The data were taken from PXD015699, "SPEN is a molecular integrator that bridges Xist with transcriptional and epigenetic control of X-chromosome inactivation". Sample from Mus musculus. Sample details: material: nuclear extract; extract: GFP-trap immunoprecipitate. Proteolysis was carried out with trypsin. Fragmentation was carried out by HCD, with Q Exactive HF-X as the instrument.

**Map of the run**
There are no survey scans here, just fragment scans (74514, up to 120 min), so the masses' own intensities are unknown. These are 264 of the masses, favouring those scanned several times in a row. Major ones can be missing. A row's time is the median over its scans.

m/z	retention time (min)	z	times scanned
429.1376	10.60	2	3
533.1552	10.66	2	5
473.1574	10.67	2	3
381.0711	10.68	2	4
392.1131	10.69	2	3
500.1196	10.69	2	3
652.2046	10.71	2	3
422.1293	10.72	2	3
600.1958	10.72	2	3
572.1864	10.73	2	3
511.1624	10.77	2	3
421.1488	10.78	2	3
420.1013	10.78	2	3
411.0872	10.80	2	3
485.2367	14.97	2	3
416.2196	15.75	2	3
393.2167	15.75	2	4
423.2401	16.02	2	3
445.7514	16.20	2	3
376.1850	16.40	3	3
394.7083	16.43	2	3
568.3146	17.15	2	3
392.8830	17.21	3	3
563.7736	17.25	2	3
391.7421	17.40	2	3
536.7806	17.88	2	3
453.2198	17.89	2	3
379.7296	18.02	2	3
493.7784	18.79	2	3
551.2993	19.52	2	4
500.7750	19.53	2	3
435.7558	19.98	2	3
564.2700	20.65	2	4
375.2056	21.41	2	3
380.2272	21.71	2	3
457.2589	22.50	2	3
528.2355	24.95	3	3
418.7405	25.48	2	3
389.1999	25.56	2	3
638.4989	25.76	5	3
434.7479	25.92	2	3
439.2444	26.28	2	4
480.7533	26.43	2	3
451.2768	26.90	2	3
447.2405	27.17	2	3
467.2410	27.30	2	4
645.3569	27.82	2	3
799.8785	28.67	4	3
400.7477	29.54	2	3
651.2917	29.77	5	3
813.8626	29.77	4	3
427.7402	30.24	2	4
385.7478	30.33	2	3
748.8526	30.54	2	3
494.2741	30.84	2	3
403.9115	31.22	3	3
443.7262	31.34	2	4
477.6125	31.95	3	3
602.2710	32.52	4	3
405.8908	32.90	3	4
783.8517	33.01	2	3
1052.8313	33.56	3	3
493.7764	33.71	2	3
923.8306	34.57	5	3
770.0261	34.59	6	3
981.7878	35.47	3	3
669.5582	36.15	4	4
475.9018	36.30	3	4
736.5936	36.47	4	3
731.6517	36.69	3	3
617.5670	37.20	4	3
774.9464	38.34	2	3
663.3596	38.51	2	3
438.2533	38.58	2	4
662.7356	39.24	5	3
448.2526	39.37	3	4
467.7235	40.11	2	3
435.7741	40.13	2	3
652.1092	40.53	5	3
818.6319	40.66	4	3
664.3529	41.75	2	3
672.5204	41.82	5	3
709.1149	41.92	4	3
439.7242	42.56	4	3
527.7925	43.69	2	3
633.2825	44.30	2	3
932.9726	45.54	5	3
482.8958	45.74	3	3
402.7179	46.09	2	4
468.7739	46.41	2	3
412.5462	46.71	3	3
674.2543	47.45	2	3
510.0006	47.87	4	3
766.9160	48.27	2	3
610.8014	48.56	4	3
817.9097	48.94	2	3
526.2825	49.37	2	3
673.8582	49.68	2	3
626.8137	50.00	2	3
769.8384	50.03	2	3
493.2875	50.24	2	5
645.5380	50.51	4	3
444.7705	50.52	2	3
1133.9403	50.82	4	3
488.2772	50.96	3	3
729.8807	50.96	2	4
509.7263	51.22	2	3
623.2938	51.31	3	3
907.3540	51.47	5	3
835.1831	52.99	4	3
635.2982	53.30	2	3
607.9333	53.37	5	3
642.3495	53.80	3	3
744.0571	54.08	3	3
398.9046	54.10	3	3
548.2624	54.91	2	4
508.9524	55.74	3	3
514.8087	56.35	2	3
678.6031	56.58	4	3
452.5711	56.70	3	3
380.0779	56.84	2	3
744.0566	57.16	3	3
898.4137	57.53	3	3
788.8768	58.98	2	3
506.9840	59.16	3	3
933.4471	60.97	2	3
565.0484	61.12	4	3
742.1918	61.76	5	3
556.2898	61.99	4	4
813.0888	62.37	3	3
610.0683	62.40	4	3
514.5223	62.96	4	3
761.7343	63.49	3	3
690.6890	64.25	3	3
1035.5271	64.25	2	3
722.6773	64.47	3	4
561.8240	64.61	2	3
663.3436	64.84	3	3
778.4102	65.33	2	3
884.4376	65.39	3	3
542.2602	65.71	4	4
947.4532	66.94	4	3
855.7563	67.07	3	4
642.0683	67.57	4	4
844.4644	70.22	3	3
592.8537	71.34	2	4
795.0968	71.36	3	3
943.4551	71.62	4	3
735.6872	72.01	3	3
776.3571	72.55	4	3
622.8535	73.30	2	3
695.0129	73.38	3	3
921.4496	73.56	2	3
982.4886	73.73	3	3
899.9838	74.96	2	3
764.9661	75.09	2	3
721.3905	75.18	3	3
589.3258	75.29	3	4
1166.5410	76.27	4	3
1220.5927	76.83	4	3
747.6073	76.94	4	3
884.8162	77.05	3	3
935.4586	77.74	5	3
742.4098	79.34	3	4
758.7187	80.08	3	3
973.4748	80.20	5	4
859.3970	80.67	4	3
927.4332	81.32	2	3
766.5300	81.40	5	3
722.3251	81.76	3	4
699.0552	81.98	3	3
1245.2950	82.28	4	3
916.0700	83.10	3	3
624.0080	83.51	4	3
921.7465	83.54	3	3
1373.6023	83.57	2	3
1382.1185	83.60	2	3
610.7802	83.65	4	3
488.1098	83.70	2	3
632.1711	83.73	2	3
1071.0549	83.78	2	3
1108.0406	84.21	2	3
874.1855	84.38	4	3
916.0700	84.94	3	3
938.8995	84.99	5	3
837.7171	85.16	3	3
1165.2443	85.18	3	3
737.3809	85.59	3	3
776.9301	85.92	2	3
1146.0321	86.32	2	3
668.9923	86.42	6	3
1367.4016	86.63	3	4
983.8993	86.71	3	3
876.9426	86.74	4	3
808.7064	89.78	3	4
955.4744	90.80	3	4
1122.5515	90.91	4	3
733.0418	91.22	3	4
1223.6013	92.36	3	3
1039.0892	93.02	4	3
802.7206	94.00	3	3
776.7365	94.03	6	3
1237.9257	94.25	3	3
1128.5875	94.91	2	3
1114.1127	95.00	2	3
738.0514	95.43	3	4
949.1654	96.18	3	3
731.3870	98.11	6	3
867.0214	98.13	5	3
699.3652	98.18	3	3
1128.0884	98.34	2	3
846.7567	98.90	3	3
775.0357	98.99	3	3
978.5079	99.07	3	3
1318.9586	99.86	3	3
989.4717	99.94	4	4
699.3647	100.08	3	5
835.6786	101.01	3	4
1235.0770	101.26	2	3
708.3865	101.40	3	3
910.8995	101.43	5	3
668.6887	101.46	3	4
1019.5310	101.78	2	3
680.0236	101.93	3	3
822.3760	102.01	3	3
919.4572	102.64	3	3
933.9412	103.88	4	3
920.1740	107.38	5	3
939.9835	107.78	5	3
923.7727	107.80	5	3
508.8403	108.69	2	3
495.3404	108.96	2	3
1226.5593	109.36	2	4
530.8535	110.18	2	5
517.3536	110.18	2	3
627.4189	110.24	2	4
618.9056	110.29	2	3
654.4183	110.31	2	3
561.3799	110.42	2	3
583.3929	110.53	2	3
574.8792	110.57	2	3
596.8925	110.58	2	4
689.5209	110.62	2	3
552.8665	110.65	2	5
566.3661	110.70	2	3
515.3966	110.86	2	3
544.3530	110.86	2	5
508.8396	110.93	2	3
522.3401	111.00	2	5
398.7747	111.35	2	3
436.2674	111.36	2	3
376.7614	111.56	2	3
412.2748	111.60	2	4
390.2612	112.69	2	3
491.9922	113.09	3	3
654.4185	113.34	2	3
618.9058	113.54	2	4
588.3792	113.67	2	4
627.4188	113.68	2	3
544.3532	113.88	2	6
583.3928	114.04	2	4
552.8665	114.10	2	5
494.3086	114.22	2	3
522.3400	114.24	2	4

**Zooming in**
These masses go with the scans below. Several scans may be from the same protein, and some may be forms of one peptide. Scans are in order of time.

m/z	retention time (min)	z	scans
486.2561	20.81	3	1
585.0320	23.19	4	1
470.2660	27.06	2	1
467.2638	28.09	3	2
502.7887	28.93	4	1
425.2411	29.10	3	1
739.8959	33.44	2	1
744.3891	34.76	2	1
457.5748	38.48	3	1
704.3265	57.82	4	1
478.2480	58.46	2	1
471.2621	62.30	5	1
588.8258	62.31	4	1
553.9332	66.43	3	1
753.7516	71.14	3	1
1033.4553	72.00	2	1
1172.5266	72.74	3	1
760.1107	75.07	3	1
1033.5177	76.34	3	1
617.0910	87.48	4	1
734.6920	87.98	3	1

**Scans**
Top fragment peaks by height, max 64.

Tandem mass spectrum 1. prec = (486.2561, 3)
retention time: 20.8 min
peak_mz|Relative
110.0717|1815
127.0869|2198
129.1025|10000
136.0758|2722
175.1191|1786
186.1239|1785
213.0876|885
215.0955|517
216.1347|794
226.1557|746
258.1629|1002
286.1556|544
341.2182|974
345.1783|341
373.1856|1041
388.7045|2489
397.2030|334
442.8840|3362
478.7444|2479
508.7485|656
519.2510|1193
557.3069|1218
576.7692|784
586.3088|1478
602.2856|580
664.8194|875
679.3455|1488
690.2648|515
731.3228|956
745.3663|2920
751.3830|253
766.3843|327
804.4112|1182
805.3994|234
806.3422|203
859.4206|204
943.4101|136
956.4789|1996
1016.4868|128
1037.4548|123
Peak annotations:
175.1191	y1
258.1629	a2
286.1556	b2
373.1856	b3
478.7444	y8^2
586.3088	y10^2
602.2856	y5
679.3455	y11^2
731.3228	y6
859.4206	y7
956.4789	y8
Proposed peptide: VWSKPKEEPNSR
Probability: 99%
From: G-protein coupled receptor-associated sorting protein 1 (Gprasp1, Q5U4C1)

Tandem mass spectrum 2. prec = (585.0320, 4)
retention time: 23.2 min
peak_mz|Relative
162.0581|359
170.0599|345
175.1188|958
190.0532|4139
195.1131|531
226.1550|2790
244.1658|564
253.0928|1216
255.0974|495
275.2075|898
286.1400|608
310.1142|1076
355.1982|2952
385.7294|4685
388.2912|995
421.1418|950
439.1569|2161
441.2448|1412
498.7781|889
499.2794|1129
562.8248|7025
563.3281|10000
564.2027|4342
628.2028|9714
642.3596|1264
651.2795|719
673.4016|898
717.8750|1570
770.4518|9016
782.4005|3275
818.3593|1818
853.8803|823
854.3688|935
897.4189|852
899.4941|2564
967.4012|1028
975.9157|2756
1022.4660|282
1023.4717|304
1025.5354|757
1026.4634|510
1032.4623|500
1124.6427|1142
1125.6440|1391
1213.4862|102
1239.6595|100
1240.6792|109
Peak annotations: no assignments
Proposed peptide: not identified

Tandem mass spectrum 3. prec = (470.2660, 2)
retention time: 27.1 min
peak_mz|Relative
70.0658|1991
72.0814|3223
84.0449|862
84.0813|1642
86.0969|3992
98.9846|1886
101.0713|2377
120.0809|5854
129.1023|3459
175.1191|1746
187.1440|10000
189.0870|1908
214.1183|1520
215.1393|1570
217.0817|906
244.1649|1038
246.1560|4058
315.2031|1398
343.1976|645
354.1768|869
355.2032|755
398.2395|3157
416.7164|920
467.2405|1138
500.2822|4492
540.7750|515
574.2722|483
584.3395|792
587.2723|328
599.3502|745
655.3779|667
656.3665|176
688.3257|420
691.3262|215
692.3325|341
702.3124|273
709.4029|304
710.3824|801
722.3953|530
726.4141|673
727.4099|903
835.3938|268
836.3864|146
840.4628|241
Peak annotations:
70.0658	immonium P
72.0814	immonium V
84.0813	immonium K-NH3
129.1023	y1-H2O
214.1183	b2
244.1649	y2
398.2395	y4
584.3395	y6
655.3779	y7
726.4141	y8
840.4628	y9
Proposed peptide: VNAASVPGPK
Probability: 99%
From: Terminal uridylyltransferase 4 (Tut4, B2RX14)

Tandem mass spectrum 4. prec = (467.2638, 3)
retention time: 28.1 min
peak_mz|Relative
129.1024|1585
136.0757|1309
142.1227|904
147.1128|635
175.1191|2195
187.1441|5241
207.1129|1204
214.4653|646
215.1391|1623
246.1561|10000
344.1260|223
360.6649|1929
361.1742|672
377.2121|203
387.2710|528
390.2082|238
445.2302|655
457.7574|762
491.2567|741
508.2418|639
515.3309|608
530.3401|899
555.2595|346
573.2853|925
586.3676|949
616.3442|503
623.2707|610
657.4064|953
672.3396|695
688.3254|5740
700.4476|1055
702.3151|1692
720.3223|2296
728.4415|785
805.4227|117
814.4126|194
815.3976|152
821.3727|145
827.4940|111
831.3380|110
Peak annotations:
175.1191	y1
387.2710	y3
515.3309	y4
555.2595	b5-H2O
586.3676	y5
657.4064	y6
672.3396	b6
728.4415	y7
814.4126	b8
Proposed peptide: QRNSSVAAAQLVR
Probability: 99%
From: Terminal uridylyltransferase 4 (Tut4, B2RX14)

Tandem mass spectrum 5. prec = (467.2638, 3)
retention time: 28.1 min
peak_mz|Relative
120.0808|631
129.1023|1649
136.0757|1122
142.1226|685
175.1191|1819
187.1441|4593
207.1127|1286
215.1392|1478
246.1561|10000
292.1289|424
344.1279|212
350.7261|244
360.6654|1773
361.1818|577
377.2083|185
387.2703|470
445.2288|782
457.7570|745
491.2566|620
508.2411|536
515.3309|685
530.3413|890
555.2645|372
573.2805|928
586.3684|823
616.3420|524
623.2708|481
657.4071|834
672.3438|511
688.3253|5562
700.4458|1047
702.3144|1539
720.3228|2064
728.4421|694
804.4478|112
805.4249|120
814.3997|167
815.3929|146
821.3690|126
The same precursor as scan 4 and at about the same time. The peaks in common include that scan's b6, y1, y3, y4, y5, y6 and y7.
Peak annotations:
175.1191	y1
387.2703	y3
515.3309	y4
555.2645	b5-H2O
573.2805	b5
586.3684	y5
657.4071	y6
672.3438	b6
728.4421	y7
Proposed peptide: QRNSSVAAAQLVR
Probability: 99%
From: Terminal uridylyltransferase 4 (Tut4, B2RX14)

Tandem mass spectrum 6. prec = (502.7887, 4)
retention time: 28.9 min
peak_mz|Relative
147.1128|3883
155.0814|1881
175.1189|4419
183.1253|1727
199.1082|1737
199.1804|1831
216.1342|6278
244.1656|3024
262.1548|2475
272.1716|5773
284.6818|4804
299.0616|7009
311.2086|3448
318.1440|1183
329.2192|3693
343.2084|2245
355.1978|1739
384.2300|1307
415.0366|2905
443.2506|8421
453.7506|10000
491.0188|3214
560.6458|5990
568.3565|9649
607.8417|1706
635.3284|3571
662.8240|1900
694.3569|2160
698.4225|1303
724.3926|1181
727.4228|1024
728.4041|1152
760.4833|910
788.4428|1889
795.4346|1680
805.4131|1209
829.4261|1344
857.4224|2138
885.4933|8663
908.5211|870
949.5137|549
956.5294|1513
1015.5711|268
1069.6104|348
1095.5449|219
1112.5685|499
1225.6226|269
Peak annotations: no assignments
Proposed peptide: none found

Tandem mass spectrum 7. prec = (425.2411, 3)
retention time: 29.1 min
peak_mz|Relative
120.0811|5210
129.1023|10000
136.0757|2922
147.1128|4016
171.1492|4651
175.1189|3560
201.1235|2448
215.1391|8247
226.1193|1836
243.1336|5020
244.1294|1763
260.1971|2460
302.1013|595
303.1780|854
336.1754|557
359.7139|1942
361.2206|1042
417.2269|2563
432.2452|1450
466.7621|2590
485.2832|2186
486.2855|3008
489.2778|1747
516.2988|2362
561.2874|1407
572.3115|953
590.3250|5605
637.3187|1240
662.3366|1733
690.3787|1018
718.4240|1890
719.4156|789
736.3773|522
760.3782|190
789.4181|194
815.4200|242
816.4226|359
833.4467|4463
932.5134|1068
Peak annotations:
175.1189	y1
215.1391	a2
243.1336	b2
244.1294	DK internal
359.7139	y6^2
361.2206	y3
417.2269	y7^2
466.7621	y8^2
489.2778	y4
516.2988	y9^2
572.3115	y5-H2O
590.3250	y5
718.4240	y6
816.4226	y7-NH3
833.4467	y7
932.5134	y8
Proposed peptide: LEVVDKTQVSR
Probability: 99%
From: Lethal(3)malignant brain tumor-like protein 2 (L3mbtl2, P59178)

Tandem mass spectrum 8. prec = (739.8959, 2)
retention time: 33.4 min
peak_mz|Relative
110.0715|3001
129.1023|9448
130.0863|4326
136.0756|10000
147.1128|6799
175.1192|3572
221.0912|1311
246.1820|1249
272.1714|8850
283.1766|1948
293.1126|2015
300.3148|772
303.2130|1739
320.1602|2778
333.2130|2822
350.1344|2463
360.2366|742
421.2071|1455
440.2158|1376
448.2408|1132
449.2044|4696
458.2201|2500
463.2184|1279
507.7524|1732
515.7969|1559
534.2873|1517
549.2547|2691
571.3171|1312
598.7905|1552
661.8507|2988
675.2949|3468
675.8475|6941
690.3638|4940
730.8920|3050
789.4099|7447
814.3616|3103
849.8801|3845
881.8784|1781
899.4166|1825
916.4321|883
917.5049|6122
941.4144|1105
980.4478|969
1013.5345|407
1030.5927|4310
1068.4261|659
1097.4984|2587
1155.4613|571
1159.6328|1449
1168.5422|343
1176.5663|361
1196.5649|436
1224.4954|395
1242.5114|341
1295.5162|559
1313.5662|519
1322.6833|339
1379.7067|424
Peak annotations:
129.1023	a2
130.0863	y1-NH3
136.0756	immonium Y
147.1128	y1
221.0912	GY internal
293.1126	YE internal
303.2130	y2
320.1602	b3
350.1344	GYE internal
421.2071	a4
449.2044	b4
463.2184	GYEL internal
515.7969	y8^2
571.3171	y9-H2O^2
661.8507	y10^2
690.3638	y11^2
730.8920	p-H2O^2
789.4099	y6
916.4321	b8-H2O
917.5049	y7
1030.5927	y8
1159.6328	y9
1176.5663	b10
1322.6833	y10
1379.7067	y11
Proposed peptide: VGYELKDEIERK
Probability: 99%
From: U4/U6 small nuclear ribonucleoprotein Prp31 (Prpf31, Q8CCF0)

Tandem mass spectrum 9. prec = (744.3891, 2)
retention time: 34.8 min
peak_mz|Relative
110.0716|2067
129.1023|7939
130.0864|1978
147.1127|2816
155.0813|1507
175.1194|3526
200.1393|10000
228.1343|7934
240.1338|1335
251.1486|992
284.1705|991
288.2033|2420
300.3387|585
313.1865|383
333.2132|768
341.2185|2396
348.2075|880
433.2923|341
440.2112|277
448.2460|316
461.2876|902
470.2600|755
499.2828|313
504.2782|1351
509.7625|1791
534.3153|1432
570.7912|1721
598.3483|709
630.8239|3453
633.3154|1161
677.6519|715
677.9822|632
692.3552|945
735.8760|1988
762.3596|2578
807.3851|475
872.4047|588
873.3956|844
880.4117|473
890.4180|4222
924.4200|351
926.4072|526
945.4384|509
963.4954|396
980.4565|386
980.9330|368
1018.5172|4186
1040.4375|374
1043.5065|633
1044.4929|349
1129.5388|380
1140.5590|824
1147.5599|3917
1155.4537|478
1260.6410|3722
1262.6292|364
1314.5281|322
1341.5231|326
Peak annotations:
175.1194	y1
200.1393	a2
228.1343	b2
288.2033	y2
341.2185	b3
470.2600	b4
504.2782	y4
509.7625	y8^2
598.3483	b5
630.8239	y10^2
633.3154	y5
735.8760	p-NH3^2
762.3596	y6
872.4047	y7-H2O
873.3956	y7-NH3
890.4180	y7
1018.5172	y8
1129.5388	y9-H2O
1147.5599	y9
1260.6410	y10
Proposed peptide: NILEKQEESELR
Probability: 99%
From: Terminal uridylyltransferase 4 (Tut4, B2RX14)

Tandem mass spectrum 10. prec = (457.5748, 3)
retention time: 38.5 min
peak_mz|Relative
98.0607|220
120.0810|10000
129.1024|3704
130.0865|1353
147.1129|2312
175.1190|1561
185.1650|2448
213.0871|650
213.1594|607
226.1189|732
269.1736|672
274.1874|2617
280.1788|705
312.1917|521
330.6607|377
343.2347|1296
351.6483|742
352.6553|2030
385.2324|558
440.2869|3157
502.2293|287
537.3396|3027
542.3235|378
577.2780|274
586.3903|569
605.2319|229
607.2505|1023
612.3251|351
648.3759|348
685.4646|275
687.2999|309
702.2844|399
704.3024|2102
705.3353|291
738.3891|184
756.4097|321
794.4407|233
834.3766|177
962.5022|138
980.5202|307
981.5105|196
Peak annotations:
120.0810	immonium F
129.1024	y1-H2O
130.0865	y1-NH3
147.1129	y1
269.1736	y5^2
343.2347	y3
440.2869	y4
537.3396	y5
577.2780	b4
612.3251	y10^2
648.3759	y6-H2O
705.3353	b5
794.4407	y7
834.3766	b6
962.5022	y8-H2O
980.5202	y8
Proposed peptide: FDKWQEPPPVK
Probability: 99%
From: U4/U6 small nuclear ribonucleoprotein Prp31 (Prpf31, Q8CCF0)

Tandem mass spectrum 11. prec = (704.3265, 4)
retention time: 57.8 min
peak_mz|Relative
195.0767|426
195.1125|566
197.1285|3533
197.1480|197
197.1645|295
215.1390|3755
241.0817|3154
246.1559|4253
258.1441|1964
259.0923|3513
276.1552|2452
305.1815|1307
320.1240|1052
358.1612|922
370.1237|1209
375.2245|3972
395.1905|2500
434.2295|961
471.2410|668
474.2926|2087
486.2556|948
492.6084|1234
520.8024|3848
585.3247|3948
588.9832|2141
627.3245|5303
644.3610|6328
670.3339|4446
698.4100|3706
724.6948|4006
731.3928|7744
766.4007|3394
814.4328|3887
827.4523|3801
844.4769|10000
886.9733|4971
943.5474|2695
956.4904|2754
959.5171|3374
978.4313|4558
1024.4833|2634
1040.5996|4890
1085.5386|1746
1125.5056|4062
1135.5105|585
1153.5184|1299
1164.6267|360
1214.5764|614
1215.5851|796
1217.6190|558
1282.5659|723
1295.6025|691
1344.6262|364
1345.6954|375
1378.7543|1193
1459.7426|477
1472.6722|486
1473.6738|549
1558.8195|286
Peak annotations:
241.0817	b2-H2O
258.1441	b4^2
259.0923	b2
827.4523	y8
956.4904	y9
1214.5764	y23^2
Proposed peptide: EEKKAAAPAPEEEMDECEQALAAEPK
Probability: 60%
From: Elongation factor 1-gamma (Eef1g, Q9D8N0), if the peptide is right
Further peaks fit a co-eluting peptide: KVEEVLEEEEEEYVVEK/3 at m/z 703.68, with y2 276.1552, y3 375.2245, y4 474.2926, b4 486.2556, b5 585.3247, b6 698.4100, y6 766.4007, y8 1024.4833, b9 1085.5386, y9 1153.5184, y10 1282.5659

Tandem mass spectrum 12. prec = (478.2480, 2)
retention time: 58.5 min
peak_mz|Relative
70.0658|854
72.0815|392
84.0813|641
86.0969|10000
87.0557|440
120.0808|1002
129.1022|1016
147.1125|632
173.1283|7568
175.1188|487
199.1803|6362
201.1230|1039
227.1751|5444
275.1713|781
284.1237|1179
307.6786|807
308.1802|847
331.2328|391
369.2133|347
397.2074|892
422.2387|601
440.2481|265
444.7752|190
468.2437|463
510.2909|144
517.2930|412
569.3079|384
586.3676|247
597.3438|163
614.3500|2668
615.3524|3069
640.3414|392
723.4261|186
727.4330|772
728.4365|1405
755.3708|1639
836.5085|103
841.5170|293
Peak annotations:
84.0813	immonium K-NH3
86.0969	immonium L/I
120.0808	immonium F
129.1022	y1-H2O
147.1125	y1
173.1283	a2
201.1230	b2
275.1713	y3
422.2387	y4
569.3079	y5
640.3414	y6
755.3708	y7
Proposed peptide: SIDAFFGAK
Probability: 99%
From: Ribonuclease H2 subunit B (Rnaseh2b, Q80ZV0)

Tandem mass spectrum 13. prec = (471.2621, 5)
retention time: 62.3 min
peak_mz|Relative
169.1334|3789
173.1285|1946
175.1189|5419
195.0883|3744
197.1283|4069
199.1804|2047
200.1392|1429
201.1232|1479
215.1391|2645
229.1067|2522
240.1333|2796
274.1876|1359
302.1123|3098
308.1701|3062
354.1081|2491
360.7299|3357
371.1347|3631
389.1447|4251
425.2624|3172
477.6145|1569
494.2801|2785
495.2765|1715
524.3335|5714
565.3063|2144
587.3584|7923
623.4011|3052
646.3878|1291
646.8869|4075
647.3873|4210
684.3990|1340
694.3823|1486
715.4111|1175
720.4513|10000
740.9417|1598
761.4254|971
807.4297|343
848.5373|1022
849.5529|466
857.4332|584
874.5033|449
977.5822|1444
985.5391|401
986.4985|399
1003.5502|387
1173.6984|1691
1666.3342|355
Peak annotations:
169.1334	PV-CO internal
173.1285	SI-CO internal
175.1189	y1
195.0883	GH internal
197.1283	PV internal
201.1232	SI internal
302.1123	b2
308.1701	LGH internal
360.7299	y6^2
371.1347	b3-H2O
389.1447	b3
425.2624	y3
524.3335	y4
587.3584	y10^2
623.4011	y5
646.8869	y11-H2O^2
647.3873	y11-H2O^2 isotope
684.3990	y12^2
720.4513	y6
740.9417	y13^2
848.5373	y7
977.5822	y8
1173.6984	y10
Proposed peptide: WDSIQELLGHPVEKPVVLHR
Probability: 99%
From: Phagosome assembly factor 1 (Phaf1, Q922R1)

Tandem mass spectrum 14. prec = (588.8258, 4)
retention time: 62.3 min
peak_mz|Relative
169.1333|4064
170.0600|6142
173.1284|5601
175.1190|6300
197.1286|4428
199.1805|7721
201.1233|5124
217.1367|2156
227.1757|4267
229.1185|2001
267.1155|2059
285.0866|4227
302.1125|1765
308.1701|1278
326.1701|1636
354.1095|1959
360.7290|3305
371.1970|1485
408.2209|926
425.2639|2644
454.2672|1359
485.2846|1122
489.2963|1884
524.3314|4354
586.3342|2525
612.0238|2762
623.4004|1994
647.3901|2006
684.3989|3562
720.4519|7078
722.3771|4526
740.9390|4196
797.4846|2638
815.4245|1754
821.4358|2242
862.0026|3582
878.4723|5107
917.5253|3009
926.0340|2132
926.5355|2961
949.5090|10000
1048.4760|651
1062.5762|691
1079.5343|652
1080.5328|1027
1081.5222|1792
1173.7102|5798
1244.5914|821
Same neutral mass as scan 13, in a different charge state and at about the same time. Recurring here: scan 13's y3, y4, y5, y6, y6^2, y10, y12^2 and y13^2.
Peak annotations:
175.1190	y1
302.1125	b2
308.1701	LGH internal
326.1701	PVE internal
360.7290	y6^2
425.2639	y3
454.2672	PVEK internal
489.2963	y8^2
524.3314	y4
623.4004	y5
684.3989	y12^2
720.4519	y6
740.9390	y13^2
797.4846	y14^2
862.0026	y15^2
917.5253	y16-NH3^2
926.0340	y16^2
926.5355	y16^2 isotope
1173.7102	y10
Proposed peptide: WDSIQELLGHPVEKPVVLHR
Probability: 99%
From: Phagosome assembly factor 1 (Phaf1, Q922R1)

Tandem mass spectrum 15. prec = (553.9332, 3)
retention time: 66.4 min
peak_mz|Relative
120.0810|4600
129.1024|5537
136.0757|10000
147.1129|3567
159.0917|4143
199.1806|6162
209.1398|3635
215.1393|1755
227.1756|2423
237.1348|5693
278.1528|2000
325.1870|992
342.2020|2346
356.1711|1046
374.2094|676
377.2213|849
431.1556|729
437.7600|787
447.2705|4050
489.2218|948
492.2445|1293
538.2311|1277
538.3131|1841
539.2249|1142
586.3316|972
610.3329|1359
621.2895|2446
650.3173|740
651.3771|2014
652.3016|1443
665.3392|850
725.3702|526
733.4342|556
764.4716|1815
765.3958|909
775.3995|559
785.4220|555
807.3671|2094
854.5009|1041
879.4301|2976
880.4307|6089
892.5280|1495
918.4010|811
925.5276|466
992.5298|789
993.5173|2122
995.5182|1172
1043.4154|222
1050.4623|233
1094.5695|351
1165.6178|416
Peak annotations:
129.1024	y1-H2O
136.0757	immonium Y
147.1129	y1
159.0917	immonium W
209.1398	a2
237.1348	b2
278.1528	y2
374.2094	PLY internal
377.2213	y3
431.1556	WED internal
447.2705	b4
492.2445	y4
610.3329	b5
621.2895	y5
725.3702	b6
807.3671	y6
918.4010	y7-NH3
1050.4623	y8
Proposed peptide: HVPLYDQWEDVMK
Probability: 99%
From: Lethal(3)malignant brain tumor-like protein 2 (L3mbtl2, P59178)

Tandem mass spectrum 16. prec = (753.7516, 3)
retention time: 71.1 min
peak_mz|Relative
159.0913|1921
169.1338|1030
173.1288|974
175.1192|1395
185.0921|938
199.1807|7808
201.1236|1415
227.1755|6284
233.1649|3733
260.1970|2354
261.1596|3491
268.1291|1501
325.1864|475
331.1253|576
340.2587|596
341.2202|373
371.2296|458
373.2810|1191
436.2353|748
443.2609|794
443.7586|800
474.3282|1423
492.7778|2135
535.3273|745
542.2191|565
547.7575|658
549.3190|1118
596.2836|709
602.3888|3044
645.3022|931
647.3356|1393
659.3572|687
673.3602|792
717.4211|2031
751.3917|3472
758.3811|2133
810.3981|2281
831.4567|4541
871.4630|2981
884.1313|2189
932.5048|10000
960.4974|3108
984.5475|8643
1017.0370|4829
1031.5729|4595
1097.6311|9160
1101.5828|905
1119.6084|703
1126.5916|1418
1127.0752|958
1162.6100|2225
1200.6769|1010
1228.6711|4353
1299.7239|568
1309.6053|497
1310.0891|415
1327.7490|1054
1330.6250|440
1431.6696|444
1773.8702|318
Peak annotations:
173.1288	LS-CO internal
199.1807	a2
201.1236	LS internal
227.1755	b2
260.1970	y2
331.1253	TND internal
340.2587	b3
373.2810	y3
474.3282	y4
492.7778	b10^2
549.3190	b11^2
602.3888	y6
717.4211	y7
831.4567	y8
932.5048	y9
960.4974	y19^2
984.5475	b10
1017.0370	y20^2
1031.5729	y10
1097.6311	b11
1162.6100	y11
1200.6769	a12
1228.6711	b12
1327.7490	b13
Proposed peptide: ILLSSGRDAALMVTNDGATILK
Probability: 99%
From: T-complex protein 1 subunit beta (Cct2, P80314)

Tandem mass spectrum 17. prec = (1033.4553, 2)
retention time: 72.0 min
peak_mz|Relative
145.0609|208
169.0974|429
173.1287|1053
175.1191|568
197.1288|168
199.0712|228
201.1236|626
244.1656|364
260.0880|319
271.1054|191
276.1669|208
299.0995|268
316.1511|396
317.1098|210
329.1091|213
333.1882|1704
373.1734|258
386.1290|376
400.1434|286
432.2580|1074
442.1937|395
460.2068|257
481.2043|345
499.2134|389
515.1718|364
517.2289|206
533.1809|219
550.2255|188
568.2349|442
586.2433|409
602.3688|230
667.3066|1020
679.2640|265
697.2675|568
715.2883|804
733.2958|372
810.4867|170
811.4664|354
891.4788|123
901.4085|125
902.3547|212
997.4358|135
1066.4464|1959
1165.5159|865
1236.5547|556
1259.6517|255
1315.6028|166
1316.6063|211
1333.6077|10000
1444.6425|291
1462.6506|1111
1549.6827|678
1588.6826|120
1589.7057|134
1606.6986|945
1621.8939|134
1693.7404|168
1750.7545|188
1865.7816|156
Peak annotations:
145.0609	GS internal
169.0974	PA internal
173.1287	a2
175.1191	y1
201.1236	b2
260.0880	DGS internal
276.1669	y2
316.1511	b3
317.1098	DGSG internal
333.1882	y3
373.1734	b4
432.2580	y4
442.1937	b5-H2O
460.2068	b5
499.2134	b6-H2O
517.2289	b6
586.2433	b7-H2O
602.3688	y6
667.3066	y13^2
715.2883	b8-H2O
733.2958	b8
1066.4464	y10
1165.5159	y11
1236.5547	y12
1315.6028	y13-H2O
1316.6063	y13-H2O isotope
1333.6077	y13
1444.6425	y14-H2O
1462.6506	y14
1549.6827	y15
1588.6826	y16-H2O
1606.6986	y16
1693.7404	y17
1750.7545	y18
1865.7816	y19
Proposed peptide: SLDGSGSEPAVCE[Dehydrated]M[Oxidation]CGIVGTR
Probability: 85%
From: Lethal(3)malignant brain tumor-like protein 2 (L3mbtl2, P59178)

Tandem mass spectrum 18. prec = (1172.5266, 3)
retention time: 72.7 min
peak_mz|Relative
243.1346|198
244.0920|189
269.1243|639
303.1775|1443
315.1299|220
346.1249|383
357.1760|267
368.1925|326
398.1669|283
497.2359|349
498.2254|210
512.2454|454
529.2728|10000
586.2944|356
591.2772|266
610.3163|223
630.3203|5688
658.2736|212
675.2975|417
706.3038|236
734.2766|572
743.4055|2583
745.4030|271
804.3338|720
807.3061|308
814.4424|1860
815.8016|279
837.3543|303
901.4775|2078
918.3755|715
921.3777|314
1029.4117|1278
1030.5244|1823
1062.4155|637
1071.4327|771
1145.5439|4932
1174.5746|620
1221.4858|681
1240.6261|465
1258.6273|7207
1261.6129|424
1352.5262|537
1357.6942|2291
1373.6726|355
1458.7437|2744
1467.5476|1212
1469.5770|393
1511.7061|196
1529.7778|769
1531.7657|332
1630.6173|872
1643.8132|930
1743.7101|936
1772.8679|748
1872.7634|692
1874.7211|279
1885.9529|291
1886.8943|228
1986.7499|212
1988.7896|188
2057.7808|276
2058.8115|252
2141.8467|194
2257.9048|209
Peak annotations:
243.1346	LE internal
244.0920	EN internal
303.1775	y2
315.1299	ENA internal
346.1249	b3
357.1760	LEN internal
512.2454	y4-NH3
529.2728	y4
630.3203	y5
658.2736	b6-NH3
675.2975	b6
734.2766	b13^2
743.4055	y6
804.3338	b7
807.3061	b14-NH3^2
814.4424	y7
901.4775	y8
918.3755	b8
1029.4117	b18^2
1030.5244	y9
1071.4327	b19-NH3^2
1145.5439	y10
1221.4858	b11
1240.6261	y11-H2O
1258.6273	y11
1352.5262	b12
1357.6942	y12
1458.7437	y13
1467.5476	b13
1529.7778	y14
1630.6173	b14
1643.8132	y15
1743.7101	b15
1772.8679	y16
1885.9529	y17
2141.8467	b19-NH3
Proposed peptide: SEESNKENSSEMDYLENATVIDESALTPEQR
Probability: 99%
From: Terminal uridylyltransferase 4 (Tut4, B2RX14)

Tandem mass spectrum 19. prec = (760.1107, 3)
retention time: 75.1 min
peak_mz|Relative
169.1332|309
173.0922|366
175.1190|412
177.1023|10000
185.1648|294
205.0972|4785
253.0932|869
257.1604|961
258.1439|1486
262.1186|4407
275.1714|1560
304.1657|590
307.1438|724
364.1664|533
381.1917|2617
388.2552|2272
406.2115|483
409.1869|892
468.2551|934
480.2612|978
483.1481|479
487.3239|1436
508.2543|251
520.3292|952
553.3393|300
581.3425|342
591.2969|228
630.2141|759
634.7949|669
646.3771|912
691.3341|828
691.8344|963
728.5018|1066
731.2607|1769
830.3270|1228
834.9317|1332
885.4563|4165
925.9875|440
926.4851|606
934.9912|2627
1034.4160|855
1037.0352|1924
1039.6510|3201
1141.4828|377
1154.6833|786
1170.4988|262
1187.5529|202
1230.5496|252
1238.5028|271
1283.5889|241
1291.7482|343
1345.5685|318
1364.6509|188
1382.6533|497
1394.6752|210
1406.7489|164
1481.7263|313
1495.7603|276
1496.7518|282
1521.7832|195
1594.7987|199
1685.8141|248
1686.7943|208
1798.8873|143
Peak annotations: no assignments
Proposed peptide: unidentified

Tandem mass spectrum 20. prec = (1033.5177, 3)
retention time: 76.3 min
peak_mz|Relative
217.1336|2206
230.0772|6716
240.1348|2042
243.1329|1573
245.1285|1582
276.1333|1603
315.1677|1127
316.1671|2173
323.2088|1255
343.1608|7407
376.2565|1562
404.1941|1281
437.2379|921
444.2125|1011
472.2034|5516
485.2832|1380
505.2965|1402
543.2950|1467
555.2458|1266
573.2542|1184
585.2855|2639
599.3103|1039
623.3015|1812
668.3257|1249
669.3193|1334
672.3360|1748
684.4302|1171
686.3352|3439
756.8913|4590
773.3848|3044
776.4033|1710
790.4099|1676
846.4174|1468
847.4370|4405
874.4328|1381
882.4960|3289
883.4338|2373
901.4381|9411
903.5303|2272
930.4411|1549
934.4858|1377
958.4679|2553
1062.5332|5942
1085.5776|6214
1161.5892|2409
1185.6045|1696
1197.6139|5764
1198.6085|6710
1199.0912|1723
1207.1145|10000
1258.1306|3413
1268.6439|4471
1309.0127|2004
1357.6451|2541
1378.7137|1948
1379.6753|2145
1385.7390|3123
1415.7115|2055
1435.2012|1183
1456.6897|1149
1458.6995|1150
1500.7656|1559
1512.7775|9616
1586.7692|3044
Peak annotations:
217.1336	PF-CO internal
230.0772	b2
243.1329	IE internal
245.1285	PF internal
315.1677	a3
316.1671	PFA internal
323.2088	PPK internal
343.1608	b3
376.2565	y3
472.2034	b4
505.2965	y4
543.2950	PPKGY internal
585.2855	b5
599.3103	y9^2
668.3257	b6-H2O
669.3193	b6-NH3
672.3360	PPKGYE internal
686.3352	b6
756.8913	y12^2
882.4960	y7
1197.6139	y9
1198.6085	y20-NH3^2
1207.1145	y20^2
1268.6439	y10
1357.6451	b12
1378.7137	y23^2
1415.7115	y11
1458.6995	b13
1512.7775	y12
1586.7692	b14
Proposed peptide: NDIELTPPKGYETQPFAWETYLEKTK
Probability: 99%
From: Lethal(3)malignant brain tumor-like protein 2 (L3mbtl2, P59178)

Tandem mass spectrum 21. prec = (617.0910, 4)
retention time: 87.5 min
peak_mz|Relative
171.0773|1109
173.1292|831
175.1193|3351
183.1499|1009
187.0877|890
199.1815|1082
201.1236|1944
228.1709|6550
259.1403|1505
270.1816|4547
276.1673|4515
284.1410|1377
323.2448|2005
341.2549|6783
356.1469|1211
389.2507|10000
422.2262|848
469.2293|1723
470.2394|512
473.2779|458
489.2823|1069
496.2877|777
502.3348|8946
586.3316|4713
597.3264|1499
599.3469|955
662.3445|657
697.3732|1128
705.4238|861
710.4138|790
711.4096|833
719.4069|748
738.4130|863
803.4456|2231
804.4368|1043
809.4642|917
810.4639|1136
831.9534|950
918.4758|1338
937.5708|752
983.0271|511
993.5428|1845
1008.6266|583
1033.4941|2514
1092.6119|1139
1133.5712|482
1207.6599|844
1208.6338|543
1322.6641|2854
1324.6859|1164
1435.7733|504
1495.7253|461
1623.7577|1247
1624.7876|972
Peak annotations:
175.1193	y1
228.1709	b2
259.1403	y2-NH3
276.1673	y2
284.1410	PW internal
323.2448	b3-H2O
341.2549	b3
356.1469	PEE internal
389.2507	y3
469.2293	IPEE internal
502.3348	y4
597.3264	PEELK internal
599.3469	y5-H2O
803.4456	y6
831.9534	b14^2
918.4758	y7
937.5708	b8
1033.4941	y8
Proposed peptide: VKIPEELKPWLVDDWDLITR
Probability: 99%
From: Isoform 2 of Mortality factor 4-like protein 1 (Morf4l1, P60762-2) (or a close relative)

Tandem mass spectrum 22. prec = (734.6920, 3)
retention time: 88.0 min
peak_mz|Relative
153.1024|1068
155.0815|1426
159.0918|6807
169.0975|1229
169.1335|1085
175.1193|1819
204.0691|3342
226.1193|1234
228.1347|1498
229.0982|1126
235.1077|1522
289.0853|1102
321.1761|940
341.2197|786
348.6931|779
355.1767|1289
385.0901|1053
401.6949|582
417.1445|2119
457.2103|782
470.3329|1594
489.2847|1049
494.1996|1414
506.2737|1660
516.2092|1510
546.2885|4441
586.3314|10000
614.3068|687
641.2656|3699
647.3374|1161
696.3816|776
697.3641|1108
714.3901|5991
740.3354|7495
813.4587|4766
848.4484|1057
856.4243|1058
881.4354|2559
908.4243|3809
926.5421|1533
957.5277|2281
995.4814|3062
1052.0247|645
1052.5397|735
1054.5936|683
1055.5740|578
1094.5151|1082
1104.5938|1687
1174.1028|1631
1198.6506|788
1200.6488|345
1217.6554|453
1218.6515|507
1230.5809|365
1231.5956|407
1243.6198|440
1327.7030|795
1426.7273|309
Peak annotations:
159.0918	immonium W
321.1761	y3
355.1767	PAW internal
494.1996	b4
546.2885	y5
641.2656	b5
647.3374	y6
740.3354	b6
881.4354	y8
908.4243	b8
995.4814	y9
1094.5151	b9
Proposed peptide: [Acetyl]-AQHDFVPAWLNFSTPQSSK
Probability: 99%
From: Vasculin-like protein 1 (Gpbp1l1, Q6NZP2)

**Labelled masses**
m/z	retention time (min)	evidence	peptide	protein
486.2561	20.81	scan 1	VWSKPKEEPNSR	Gprasp1
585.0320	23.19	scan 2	unlabelled	-
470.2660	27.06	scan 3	VNAASVPGPK	Tut4
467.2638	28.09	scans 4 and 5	QRNSSVAAAQLVR	Tut4
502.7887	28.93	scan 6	unlabelled	-
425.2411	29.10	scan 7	LEVVDKTQVSR	L3mbtl2
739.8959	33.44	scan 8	VGYELKDEIERK	Prpf31
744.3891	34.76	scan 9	NILEKQEESELR	Tut4
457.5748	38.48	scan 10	FDKWQEPPPVK	Prpf31
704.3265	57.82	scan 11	EEKKAAAPAPEEEMDECEQALAAEPK (uncertain)	Eef1g, if the peptide is right
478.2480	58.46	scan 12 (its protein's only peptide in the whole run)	SIDAFFGAK	Rnaseh2b (rests on one peptide)
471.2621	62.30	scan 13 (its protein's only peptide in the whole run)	WDSIQELLGHPVEKPVVLHR	Phaf1 (rests on one peptide)
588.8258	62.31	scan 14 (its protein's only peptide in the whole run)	WDSIQELLGHPVEKPVVLHR	Phaf1 (rests on one peptide)
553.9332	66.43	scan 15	HVPLYDQWEDVMK	L3mbtl2
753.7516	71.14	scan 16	ILLSSGRDAALMVTNDGATILK	Cct2
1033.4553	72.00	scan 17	SLDGSGSEPAVCE[Dehydrated]M[Oxidation]CGIVGTR	L3mbtl2
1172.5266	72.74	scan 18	SEESNKENSSEMDYLENATVIDESALTPEQR	Tut4
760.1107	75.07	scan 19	unlabelled	-
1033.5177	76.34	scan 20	NDIELTPPKGYETQPFAWETYLEKTK	L3mbtl2
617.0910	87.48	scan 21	VKIPEELKPWLVDDWDLITR	Morf4l1 (or a close relative)
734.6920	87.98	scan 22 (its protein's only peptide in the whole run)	[Acetyl]-AQHDFVPAWLNFSTPQSSK	Gpbp1l1 (rests on one peptide)

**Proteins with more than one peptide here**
- Scans 3, 4, 5, 9 and 18: 4 peptides of Terminal uridylyltransferase 4 (Tut4, B2RX14). These scans cover residues 73-82, 264-294, 351-362 and 1381-1393 of its 1644 residues.
- Scans 7, 15, 17 and 20: 4 peptides of Lethal(3)malignant brain tumor-like protein 2 (L3mbtl2, P59178). These scans cover residues 79-99, 200-212, 329-339 and 493-518 of its 703 residues.
- Scans 8 and 10: 2 peptides of U4/U6 small nuclear ribonucleoprotein Prp31 (Prpf31, Q8CCF0). These scans cover residues 316-338 of its 499 residues.